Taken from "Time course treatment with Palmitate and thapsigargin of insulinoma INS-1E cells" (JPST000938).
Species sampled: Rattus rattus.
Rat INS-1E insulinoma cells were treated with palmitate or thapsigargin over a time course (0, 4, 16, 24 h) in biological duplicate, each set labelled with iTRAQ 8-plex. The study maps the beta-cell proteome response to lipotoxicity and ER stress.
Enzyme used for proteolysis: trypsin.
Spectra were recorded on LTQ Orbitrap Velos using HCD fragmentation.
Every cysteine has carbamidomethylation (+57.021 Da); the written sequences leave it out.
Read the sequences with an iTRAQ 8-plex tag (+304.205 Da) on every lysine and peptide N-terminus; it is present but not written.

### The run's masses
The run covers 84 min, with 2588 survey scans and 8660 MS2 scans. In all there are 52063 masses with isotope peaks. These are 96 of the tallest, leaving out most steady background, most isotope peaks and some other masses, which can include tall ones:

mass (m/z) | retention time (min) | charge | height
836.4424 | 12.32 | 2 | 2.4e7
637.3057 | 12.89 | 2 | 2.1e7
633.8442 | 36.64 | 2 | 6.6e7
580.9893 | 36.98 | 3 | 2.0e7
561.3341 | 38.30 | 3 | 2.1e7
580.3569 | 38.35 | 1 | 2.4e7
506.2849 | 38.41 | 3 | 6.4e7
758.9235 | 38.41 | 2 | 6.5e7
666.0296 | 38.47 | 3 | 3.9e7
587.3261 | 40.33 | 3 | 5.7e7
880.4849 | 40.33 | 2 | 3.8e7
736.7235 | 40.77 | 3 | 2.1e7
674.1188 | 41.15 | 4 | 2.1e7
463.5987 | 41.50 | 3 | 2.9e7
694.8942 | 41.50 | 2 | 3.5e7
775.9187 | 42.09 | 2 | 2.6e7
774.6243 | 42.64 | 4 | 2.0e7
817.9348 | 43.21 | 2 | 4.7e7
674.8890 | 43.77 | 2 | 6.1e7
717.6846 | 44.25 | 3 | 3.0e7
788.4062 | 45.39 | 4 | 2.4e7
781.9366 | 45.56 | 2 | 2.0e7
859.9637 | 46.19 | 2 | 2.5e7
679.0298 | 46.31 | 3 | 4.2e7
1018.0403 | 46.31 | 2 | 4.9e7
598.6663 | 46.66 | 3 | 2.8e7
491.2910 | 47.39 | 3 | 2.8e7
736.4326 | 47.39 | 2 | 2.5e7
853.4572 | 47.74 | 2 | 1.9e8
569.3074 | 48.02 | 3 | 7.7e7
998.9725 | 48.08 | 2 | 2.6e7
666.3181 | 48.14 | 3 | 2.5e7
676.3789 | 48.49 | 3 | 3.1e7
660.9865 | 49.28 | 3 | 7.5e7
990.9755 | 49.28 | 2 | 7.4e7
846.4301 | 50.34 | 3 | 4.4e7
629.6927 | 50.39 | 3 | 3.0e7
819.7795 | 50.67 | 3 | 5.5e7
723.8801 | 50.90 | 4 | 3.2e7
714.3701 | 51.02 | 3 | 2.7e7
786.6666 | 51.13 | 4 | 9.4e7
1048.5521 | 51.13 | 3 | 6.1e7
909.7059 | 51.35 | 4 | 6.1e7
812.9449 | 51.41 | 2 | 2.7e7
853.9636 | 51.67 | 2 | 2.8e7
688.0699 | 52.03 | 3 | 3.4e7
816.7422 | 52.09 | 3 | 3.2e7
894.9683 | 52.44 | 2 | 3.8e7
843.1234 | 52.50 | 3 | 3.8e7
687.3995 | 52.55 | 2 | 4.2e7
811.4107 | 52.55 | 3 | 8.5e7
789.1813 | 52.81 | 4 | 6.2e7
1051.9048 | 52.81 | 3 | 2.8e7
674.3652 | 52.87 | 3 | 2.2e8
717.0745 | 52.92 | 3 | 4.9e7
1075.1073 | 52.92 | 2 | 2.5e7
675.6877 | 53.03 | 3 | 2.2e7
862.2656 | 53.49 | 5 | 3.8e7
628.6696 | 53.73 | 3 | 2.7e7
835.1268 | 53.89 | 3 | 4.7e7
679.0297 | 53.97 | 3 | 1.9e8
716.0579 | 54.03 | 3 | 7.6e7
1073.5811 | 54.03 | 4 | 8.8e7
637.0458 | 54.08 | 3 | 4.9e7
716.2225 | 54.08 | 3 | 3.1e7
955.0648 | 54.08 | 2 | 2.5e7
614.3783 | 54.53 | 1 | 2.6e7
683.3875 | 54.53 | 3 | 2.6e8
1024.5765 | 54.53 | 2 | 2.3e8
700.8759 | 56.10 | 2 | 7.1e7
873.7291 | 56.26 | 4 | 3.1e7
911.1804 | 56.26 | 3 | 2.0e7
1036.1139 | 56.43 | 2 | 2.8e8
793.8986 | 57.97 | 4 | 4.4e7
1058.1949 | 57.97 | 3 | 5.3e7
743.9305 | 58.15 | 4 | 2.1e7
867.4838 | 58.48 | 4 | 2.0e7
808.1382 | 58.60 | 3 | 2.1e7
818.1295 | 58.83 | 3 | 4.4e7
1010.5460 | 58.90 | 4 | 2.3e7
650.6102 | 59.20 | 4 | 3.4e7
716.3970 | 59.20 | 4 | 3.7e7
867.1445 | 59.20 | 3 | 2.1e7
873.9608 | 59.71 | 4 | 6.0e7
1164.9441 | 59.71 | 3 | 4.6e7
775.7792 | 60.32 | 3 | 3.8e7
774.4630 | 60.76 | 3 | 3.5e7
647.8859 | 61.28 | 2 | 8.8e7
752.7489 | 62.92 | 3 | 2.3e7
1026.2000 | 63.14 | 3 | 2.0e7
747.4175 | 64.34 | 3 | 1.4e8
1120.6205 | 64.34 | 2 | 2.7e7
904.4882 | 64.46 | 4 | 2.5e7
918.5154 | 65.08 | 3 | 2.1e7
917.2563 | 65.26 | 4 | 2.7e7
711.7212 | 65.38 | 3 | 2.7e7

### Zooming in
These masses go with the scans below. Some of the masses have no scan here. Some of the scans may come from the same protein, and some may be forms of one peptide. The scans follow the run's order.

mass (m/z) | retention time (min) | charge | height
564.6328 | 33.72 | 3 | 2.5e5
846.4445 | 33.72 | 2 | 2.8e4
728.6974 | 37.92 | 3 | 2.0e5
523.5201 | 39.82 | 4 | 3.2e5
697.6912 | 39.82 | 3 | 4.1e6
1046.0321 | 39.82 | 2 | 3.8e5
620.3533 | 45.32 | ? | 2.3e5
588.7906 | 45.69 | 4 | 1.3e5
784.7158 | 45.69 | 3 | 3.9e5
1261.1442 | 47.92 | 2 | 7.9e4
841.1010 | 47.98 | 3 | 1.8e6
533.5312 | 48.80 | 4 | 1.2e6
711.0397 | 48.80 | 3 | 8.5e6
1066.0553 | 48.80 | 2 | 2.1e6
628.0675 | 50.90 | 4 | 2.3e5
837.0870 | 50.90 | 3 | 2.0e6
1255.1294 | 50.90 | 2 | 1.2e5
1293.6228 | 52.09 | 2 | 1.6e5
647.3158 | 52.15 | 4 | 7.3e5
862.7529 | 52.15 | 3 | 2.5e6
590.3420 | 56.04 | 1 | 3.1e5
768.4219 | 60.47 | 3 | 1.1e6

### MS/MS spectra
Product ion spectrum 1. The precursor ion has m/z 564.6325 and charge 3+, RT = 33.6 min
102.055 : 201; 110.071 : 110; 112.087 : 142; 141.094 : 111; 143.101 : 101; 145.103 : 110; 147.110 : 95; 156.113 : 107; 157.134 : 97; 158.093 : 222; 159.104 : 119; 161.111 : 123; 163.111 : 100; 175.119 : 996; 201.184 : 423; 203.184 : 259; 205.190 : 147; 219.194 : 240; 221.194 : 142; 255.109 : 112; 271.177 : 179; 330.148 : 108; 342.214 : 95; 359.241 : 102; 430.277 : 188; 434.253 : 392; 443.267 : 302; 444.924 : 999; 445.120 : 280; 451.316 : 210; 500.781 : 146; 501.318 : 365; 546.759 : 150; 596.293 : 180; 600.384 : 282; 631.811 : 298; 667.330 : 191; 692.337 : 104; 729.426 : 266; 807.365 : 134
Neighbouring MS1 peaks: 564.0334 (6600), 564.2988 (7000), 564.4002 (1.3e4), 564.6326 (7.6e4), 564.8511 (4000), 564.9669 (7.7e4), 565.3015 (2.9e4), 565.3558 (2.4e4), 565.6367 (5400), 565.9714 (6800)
Peak assignments: 102.055 is imm E | 112.087 is imm R-NH3 | 158.093 is y1-NH3 | 175.119 is y1 | 271.177 is y2-NH3 | 342.214 is y3-NH3 | 359.241 is y3 | 430.277 is y4 | 434.253 is b1 | 443.267 is y8++ | 500.781 is y9++ | 501.318 is y5 | 546.759 is b6++ | 596.293 is b7++ | 600.384 is y6 | 631.811 is b8++ | 667.330 is b9++ | 692.337 is b3 | 729.426 is y7 | 807.365 is b4
Rank 1: EEEDREVAAAIR
Conf.: 0.99

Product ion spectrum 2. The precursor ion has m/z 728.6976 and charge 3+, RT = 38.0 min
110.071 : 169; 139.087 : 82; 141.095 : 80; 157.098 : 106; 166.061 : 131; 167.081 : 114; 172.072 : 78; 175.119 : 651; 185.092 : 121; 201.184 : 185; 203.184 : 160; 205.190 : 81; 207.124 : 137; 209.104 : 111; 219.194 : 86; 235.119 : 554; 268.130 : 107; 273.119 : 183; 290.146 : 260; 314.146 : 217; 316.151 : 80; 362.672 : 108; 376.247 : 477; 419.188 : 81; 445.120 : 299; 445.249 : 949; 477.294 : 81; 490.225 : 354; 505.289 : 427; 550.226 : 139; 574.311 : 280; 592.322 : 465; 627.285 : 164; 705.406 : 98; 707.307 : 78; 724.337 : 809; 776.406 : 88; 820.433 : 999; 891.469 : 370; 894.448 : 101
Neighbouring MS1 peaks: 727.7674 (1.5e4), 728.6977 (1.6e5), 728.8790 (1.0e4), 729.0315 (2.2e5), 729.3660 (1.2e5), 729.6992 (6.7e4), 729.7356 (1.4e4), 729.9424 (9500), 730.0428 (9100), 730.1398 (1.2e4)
Peak assignments: 110.071 is imm H | 157.098 is internal-PS-CO | 167.081 is internal-PS-H2O | 172.072 is internal-NG | 175.119 is y1 | 185.092 is internal-PS | 207.124 is internal-PH-CO | 209.104 is internal-HA | 235.119 is internal-PH | 273.119 is y2-NH3 | 290.146 is y2 | 314.146 is y5++ | 316.151 is internal-SLD | 362.672 is y6++ | 376.247 is b1 | 419.188 is y3 | 477.294 is a2 | 490.225 is y4 | 505.289 is b2 | 550.226 is internal-PHAED | 574.311 is b3-H2O | 592.322 is b3 | 627.285 is y5 | 705.406 is b4 | 707.307 is y6-NH3 | 724.337 is y6 | 820.433 is b5 | 891.469 is b6 | 894.448 is y8
Rank 1: AESLDAPSTNGLPHAEDR
Conf.: 0.99

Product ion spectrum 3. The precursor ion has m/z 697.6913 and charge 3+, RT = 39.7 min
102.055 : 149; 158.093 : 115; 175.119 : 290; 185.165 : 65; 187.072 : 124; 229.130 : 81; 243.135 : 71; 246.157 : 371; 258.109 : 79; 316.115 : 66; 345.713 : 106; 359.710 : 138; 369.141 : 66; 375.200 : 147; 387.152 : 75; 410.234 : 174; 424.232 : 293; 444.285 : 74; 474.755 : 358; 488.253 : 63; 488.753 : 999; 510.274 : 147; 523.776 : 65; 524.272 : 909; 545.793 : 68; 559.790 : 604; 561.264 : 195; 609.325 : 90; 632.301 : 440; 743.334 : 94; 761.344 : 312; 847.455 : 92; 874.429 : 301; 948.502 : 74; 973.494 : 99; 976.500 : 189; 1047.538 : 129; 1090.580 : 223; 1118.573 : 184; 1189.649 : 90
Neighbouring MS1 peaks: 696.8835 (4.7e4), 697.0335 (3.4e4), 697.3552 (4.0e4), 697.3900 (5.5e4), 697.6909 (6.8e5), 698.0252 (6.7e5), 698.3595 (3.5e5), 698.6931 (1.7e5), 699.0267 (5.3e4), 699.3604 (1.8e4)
Peak assignments: 102.055 is imm E | 158.093 is y1-NH3 | 175.119 is y1 | 187.072 is internal-GE | 229.130 is y2-NH3 | 243.135 is internal-LE | 246.157 is y2 | 258.109 is internal-QE | 316.115 is internal-GEE | 359.710 is b3++ | 369.141 is internal-QEE-H2O | 375.200 is y3 | 387.152 is internal-QEE | 424.232 is b4++ | 488.753 is b5++ | 524.272 is b6++ | 559.790 is b7++ | 561.264 is y5 | 609.325 is b8++ | 632.301 is y6 | 743.334 is y7-H2O | 761.344 is y7 | 847.455 is b4 | 874.429 is y8 | 948.502 is a5 | 973.494 is y9 | 976.500 is b5 | 1047.538 is b6 | 1090.580 is a7 | 1118.573 is b7
Rank 1: RQEEEAAVLEAGEEAR
Conf.: 0.99

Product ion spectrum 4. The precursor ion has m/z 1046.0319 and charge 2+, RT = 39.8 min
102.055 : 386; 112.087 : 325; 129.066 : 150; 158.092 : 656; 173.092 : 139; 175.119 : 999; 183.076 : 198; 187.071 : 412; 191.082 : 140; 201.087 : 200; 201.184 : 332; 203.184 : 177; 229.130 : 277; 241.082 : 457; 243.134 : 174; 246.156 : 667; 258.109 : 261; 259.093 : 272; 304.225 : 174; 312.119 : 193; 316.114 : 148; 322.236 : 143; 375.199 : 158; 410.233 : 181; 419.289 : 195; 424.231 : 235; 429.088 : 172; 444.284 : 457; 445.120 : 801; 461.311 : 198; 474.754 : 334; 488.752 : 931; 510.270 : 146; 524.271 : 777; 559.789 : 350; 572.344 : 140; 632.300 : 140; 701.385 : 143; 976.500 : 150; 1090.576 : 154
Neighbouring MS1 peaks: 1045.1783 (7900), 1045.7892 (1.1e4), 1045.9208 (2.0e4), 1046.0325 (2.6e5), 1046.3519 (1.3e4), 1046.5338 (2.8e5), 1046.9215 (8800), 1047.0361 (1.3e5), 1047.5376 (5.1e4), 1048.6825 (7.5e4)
The same neutral mass as scan 3, in a different charge state and at about the same time. Recurring here: that scan's b5, y1, y2, y3 and y6.
Peak assignments: 102.055 is imm E | 112.087 is imm R-NH3 | 158.092 is y1-NH3 | 175.119 is y1 | 229.130 is y2-NH3 | 246.156 is y2 | 258.109 is internal-EAG | 316.114 is internal-GEE | 375.199 is y3 | 461.311 is b1 | 572.344 is b2-NH3 | 632.300 is y6 | 701.385 is b3-NH3 | 976.500 is b5
Rank 1: RQEEEAAVLEAGEEAR
Conf.: 0.90

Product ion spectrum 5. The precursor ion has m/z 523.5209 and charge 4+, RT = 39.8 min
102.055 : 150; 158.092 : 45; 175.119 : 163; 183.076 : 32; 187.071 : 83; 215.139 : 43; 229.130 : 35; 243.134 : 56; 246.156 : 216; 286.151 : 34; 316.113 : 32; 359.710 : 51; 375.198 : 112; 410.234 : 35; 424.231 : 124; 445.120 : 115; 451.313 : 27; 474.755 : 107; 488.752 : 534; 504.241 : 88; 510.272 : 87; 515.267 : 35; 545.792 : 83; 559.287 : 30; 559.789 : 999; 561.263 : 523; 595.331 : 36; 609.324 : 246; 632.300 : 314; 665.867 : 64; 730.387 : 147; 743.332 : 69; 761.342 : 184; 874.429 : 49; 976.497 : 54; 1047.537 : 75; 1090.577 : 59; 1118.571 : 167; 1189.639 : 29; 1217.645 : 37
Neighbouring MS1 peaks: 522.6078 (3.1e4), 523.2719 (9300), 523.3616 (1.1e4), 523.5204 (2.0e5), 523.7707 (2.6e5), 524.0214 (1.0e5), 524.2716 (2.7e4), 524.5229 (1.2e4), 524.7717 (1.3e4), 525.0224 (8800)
Same neutral mass as scan 3, in a different charge state and at about the same time. The peaks in common include scan 3's b8++, y1, y2, y3, y5, y6, y7 and y8.
Peak assignments: 102.055 is imm E | 158.092 is y1-NH3 | 175.119 is y1 | 187.071 is internal-GE | 215.139 is internal-LE-CO | 229.130 is y2-NH3 | 243.134 is internal-LE | 246.156 is y2 | 316.113 is internal-GEE | 359.710 is b3++ | 375.198 is y3 | 424.231 is b4++ | 488.752 is b5++ | 504.241 is y4 | 515.267 is b6-H2O++ | 559.789 is b7++ | 561.263 is y5 | 609.324 is b8++ | 632.300 is y6 | 665.867 is b9++ | 730.387 is b10++ | 743.332 is y7-H2O | 761.342 is y7 | 874.429 is y8 | 976.497 is b5 | 1047.537 is b6 | 1090.577 is a7 | 1118.571 is b7 | 1189.639 is a8 | 1217.645 is b8
Rank 1: RQEEEAAVLEAGEEAR
Conf.: 0.99

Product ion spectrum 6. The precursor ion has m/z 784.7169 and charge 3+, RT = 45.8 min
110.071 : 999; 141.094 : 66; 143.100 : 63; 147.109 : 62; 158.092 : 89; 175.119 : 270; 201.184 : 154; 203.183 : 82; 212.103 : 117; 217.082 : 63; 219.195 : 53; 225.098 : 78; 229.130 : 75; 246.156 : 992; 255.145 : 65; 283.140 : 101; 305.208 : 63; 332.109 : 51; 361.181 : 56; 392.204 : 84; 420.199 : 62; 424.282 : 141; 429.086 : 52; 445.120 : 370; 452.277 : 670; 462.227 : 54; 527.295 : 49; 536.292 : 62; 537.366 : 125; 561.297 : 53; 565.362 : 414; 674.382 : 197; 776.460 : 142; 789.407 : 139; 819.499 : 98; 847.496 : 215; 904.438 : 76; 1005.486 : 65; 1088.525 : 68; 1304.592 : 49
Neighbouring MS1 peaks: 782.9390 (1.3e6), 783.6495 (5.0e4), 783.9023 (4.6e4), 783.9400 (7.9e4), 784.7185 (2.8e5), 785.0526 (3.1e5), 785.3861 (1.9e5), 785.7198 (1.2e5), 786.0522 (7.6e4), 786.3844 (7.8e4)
Peak assignments: 110.071 is imm H | 158.092 is y1-NH3 | 175.119 is y1 | 212.103 is internal-PGG | 217.082 is internal-SE | 225.098 is internal-HS | 229.130 is y2-NH3 | 246.156 is y2 | 283.140 is internal-PGGA | 305.208 is cleaved tag | 332.109 is internal-TDD | 361.181 is y3 | 420.199 is internal-PGGAH | 424.282 is a1 | 452.277 is b1 | 462.227 is y4 | 527.295 is b8-H2O++ | 536.292 is b8++ | 537.366 is a2 | 561.297 is y5 | 565.362 is b2 | 674.382 is y6 | 776.460 is b5 | 789.407 is y7 | 819.499 is a6 | 847.496 is b6 | 904.438 is y8 | 1005.486 is y9 | 1088.525 is y10-CH4SO | 1304.592 is y12-CH4SO
Rank 1: FLPGGAHSEM(+15.99)TDDLVTDAR
Conf.: 0.95

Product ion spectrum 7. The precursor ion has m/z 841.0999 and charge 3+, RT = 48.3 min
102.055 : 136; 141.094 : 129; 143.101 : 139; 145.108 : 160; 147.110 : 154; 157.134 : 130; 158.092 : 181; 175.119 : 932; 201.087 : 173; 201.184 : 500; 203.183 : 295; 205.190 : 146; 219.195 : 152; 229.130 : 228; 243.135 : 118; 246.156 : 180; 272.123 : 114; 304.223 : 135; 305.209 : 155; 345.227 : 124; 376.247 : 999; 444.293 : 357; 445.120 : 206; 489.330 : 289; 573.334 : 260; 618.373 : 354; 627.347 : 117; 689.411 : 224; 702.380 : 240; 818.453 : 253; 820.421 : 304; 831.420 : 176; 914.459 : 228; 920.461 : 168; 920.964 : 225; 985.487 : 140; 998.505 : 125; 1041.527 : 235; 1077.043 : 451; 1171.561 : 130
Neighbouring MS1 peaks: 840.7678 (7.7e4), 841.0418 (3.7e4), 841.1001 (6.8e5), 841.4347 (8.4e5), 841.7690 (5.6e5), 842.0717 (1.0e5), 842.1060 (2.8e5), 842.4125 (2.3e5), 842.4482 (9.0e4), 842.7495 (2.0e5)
Peak assignments: 102.055 is imm E | 158.092 is y1-NH3 | 175.119 is y1 | 201.087 is internal-EA | 229.130 is y2-NH3 | 243.135 is internal-LE | 246.156 is y2 | 272.123 is internal-AEA | 305.209 is cleaved tag | 345.227 is y3 | 376.247 is b1 | 444.293 is y4 | 489.330 is b2 | 573.334 is y5 | 618.373 is b3 | 689.411 is b4 | 702.380 is y6 | 818.453 is b5 | 831.420 is y7 | 914.459 is y8-CH4SO | 1171.561 is y10-CH4SO
Rank 1: ALEAEAAGLREQM(+15.99)EEEVVAR
Conf.: 0.99

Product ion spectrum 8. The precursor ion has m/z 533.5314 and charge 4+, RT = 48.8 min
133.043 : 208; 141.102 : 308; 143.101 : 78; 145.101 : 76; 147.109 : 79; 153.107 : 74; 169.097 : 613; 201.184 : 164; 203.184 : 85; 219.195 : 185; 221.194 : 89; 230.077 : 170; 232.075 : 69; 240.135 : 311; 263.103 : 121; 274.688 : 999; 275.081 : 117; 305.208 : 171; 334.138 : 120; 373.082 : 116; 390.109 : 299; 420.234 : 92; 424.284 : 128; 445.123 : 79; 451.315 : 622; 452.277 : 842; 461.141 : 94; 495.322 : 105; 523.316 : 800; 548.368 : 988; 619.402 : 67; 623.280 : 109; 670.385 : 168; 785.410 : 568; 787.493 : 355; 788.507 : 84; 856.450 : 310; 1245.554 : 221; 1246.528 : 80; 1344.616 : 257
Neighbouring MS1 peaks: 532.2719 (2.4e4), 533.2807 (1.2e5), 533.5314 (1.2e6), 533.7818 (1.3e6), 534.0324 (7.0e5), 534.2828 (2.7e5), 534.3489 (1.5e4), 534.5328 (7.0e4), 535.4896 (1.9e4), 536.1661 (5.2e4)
Peak assignments: 133.043 is imm C(cam) | 141.102 is internal-PA-CO | 169.097 is internal-PA | 230.077 is internal-ND | 232.075 is internal-AC | 240.135 is internal-PAA | 263.103 is internal-FD | 274.688 is y2++ | 275.081 is internal-CN | 305.208 is cleaved tag | 334.138 is internal-AFD | 390.109 is internal-CND | 424.284 is a1 | 451.315 is y1 | 452.277 is b1 | 461.141 is internal-DACN | 495.322 is a2 | 523.316 is b2 | 548.368 is y2 | 619.402 is y3 | 670.385 is b3 | 785.410 is b4 | 787.493 is y5 | 788.507 is y5 isotope | 856.450 is b5 | 1245.554 is b8 | 1344.616 is b9
Rank 1: FAFDACNDVPAAPK
Conf.: 0.99

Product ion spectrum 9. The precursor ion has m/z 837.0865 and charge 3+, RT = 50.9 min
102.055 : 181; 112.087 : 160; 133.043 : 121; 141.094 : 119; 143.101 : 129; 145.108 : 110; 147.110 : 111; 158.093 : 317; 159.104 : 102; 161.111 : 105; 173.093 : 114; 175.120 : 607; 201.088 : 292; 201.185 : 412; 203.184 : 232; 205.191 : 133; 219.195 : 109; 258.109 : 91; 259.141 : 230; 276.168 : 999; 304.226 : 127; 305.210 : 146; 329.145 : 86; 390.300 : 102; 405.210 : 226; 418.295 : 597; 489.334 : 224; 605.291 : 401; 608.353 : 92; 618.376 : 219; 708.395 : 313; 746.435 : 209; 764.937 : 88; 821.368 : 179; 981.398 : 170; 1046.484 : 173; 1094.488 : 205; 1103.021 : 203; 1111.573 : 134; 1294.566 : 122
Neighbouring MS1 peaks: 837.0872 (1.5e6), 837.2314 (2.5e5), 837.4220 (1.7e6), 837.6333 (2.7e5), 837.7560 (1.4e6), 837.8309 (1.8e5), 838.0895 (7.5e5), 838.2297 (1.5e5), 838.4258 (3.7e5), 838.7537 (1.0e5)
Peak assignments: 102.055 is imm E | 112.087 is imm R-NH3 | 133.043 is imm C(cam) | 158.093 is y1-NH3 | 173.093 is internal-AE-CO | 175.120 is y1 | 201.088 is internal-AE | 258.109 is internal-EQ | 259.141 is y2-NH3 | 276.168 is y2 | 305.210 is cleaved tag | 329.145 is internal-AEQ | 390.300 is a1 | 405.210 is y3 | 418.295 is b1 | 489.334 is b2 | 605.291 is y5 | 608.353 is b8++ | 618.376 is b3 | 708.395 is b10++ | 746.435 is b4 | 764.937 is b11++ | 821.368 is y7 | 981.398 is y8 | 1046.484 is y18++ | 1094.488 is y9 | 1294.566 is y11
Rank 1: LAEQLRAEAELCSEAEETR
Conf.: 0.99

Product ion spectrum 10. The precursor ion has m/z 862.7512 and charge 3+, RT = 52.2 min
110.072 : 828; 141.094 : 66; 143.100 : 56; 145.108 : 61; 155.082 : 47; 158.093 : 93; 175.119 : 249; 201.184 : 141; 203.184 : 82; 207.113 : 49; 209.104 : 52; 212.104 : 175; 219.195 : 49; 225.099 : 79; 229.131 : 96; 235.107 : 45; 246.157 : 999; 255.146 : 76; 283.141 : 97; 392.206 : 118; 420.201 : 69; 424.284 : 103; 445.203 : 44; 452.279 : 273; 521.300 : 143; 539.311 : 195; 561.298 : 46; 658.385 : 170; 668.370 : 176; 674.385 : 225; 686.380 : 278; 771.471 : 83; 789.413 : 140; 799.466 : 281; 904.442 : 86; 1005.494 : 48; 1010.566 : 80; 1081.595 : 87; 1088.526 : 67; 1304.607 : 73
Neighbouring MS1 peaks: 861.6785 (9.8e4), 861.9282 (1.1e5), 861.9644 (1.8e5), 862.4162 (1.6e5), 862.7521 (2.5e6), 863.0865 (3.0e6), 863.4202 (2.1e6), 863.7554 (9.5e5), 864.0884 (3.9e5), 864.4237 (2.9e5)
Compared with scan 6, the neutral mass is about 234.10 Da heavier. The peaks in common include scan 6's b1, y1, y2, y5, y6, y7, y8 and y9. Shifted by that mass: scan 6's b2 to 799.466 (b4 here), b5 to 1010.566 (b7 here), b6 to 1081.595 (b8 here).
Peak assignments: 110.072 is imm H | 155.082 is internal-PG | 158.093 is y1-NH3 | 175.119 is y1 | 207.113 is internal-SF-CO | 209.104 is internal-AH | 212.104 is internal-PGG | 225.099 is internal-HS | 229.131 is y2-NH3 | 235.107 is internal-SF | 246.157 is y2 | 283.141 is internal-PGGA | 420.201 is internal-PGGAH | 424.284 is a1 | 445.203 is y4-NH3 | 452.279 is b1 | 521.300 is b2-H2O | 539.311 is b2 | 561.298 is y5 | 658.385 is a3 | 668.370 is b3-H2O | 674.385 is y6 | 686.380 is b3 | 771.471 is a4 | 789.413 is y7 | 799.466 is b4 | 904.442 is y8 | 1005.494 is y9 | 1010.566 is b7 | 1081.595 is b8 | 1088.526 is y10-CH4SO | 1304.607 is y12-CH4SO
Rank 1: FSFLPGGAHSEM(+15.99)TDDLVTDAR
Conf.: 0.99

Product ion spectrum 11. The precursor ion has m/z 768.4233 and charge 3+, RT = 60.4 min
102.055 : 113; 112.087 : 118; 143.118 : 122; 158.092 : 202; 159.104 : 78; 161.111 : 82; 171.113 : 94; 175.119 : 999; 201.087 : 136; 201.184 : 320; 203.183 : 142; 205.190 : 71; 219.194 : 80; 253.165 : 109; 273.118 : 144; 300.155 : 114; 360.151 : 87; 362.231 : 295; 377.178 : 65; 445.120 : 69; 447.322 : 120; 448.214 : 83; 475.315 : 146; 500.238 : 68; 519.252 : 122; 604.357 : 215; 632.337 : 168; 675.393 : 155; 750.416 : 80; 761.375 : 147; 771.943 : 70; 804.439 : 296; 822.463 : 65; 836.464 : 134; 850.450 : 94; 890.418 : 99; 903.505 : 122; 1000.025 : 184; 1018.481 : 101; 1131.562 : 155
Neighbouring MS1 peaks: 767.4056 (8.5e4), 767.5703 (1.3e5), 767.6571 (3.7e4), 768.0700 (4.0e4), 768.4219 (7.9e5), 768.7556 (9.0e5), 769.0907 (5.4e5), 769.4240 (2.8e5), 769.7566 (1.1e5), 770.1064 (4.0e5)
Peak assignments: 102.055 is imm E | 112.087 is imm R-NH3 | 158.092 is y1-NH3 | 175.119 is y1 | 201.087 is internal-EA | 273.118 is y2-NH3 | 300.155 is internal-AEV | 360.151 is y3-NH3 | 362.231 is b1 | 377.178 is y3 | 447.322 is a2 | 448.214 is y4 | 475.315 is b2 | 500.238 is internal-LQEE | 519.252 is y5 | 604.357 is b3 | 632.337 is y6 | 675.393 is b4 | 750.416 is y13++ | 761.375 is y7 | 771.943 is b11++ | 804.439 is b5 | 836.464 is b12++ | 850.450 is y15++ | 890.418 is y8 | 903.505 is b6 | 1018.481 is y9 | 1131.562 is y10
Rank 1: GLEAEVLRLQEELAASDR
Conf.: 0.99

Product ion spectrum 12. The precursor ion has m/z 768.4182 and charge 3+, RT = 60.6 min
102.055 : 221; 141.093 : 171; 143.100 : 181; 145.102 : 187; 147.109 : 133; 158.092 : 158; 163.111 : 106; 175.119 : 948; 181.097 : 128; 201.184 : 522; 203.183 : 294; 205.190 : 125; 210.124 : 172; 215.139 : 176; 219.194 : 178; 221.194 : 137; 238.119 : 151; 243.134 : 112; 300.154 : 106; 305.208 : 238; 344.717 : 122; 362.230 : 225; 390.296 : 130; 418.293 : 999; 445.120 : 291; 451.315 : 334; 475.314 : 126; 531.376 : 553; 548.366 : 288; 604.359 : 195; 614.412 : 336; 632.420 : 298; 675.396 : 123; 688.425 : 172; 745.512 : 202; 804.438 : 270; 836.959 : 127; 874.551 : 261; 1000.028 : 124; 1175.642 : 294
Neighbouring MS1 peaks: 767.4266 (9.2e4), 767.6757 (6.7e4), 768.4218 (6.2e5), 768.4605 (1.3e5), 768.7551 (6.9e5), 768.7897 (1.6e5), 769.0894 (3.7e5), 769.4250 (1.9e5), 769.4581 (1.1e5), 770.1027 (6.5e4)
Same precursor as scan 11 and at about the same time. Recurring here: that scan's b1, b2, b3, b4, b5 and y1.
Peak assignments: 102.055 is imm E | 158.092 is y1-NH3 | 175.119 is y1 | 300.154 is internal-AEV | 305.208 is cleaved tag | 362.230 is b1 | 475.314 is b2 | 604.359 is b3 | 675.396 is b4 | 804.438 is b5
Rank 1: GLEAEVLRLQEELAASDR
Conf.: 0.90

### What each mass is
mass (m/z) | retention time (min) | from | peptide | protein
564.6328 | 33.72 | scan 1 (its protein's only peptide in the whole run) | EEEDREVAAAIR | Zfp598 (rests on one peptide)
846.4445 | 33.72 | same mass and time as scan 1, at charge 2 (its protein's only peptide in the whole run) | EEEDREVAAAIR | Zfp598 (rests on one peptide)
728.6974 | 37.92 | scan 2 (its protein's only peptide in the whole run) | AESLDAPSTNGLPHAEDR | Nhsl3 (rests on one peptide)
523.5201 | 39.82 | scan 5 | RQEEEAAVLEAGEEAR | Myh14
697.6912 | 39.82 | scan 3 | RQEEEAAVLEAGEEAR | Myh14
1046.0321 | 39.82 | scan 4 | RQEEEAAVLEAGEEAR | Myh14
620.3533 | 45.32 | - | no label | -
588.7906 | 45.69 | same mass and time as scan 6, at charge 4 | FLPGGAHSEM(+15.99)TDDLVTDAR | Gfer
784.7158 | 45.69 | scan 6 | FLPGGAHSEM(+15.99)TDDLVTDAR | Gfer
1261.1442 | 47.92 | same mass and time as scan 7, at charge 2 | ALEAEAAGLREQM(+15.99)EEEVVAR | Myh14
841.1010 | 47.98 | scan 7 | ALEAEAAGLREQM(+15.99)EEEVVAR | Myh14
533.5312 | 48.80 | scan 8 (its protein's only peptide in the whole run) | FAFDACNDVPAAPK | Safb (rests on one peptide)
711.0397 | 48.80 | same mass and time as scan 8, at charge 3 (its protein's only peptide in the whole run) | FAFDACNDVPAAPK | Safb (rests on one peptide)
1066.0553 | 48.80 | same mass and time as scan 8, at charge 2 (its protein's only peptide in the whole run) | FAFDACNDVPAAPK | Safb (rests on one peptide)
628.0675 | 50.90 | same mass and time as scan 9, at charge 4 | LAEQLRAEAELCSEAEETR | Myh14
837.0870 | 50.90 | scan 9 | LAEQLRAEAELCSEAEETR | Myh14
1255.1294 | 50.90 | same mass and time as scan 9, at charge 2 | LAEQLRAEAELCSEAEETR | Myh14
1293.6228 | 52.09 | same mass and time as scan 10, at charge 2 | FSFLPGGAHSEM(+15.99)TDDLVTDAR | Gfer
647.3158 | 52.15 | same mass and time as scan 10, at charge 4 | FSFLPGGAHSEM(+15.99)TDDLVTDAR | Gfer
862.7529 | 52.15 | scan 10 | FSFLPGGAHSEM(+15.99)TDDLVTDAR | Gfer
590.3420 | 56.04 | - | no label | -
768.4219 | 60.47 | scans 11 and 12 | GLEAEVLRLQEELAASDR | Myh14

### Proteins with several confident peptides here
- Scans 3, 4, 5, 7, 9, 11 and 12: 4 peptides of Myosin heavy chain 14 (Myh14, A0A8I6A9A3, Rattus norvegicus). These scans cover residues 954-972, 1402-1421, 1441-1456 and 1746-1763 of its 2041 residues.
- Scans 6 and 10: 2 peptides of FAD-linked sulfhydryl oxidase ALR (Gfer, Q63042, Rattus norvegicus). These scans cover residues 16-36 of its 198 residues.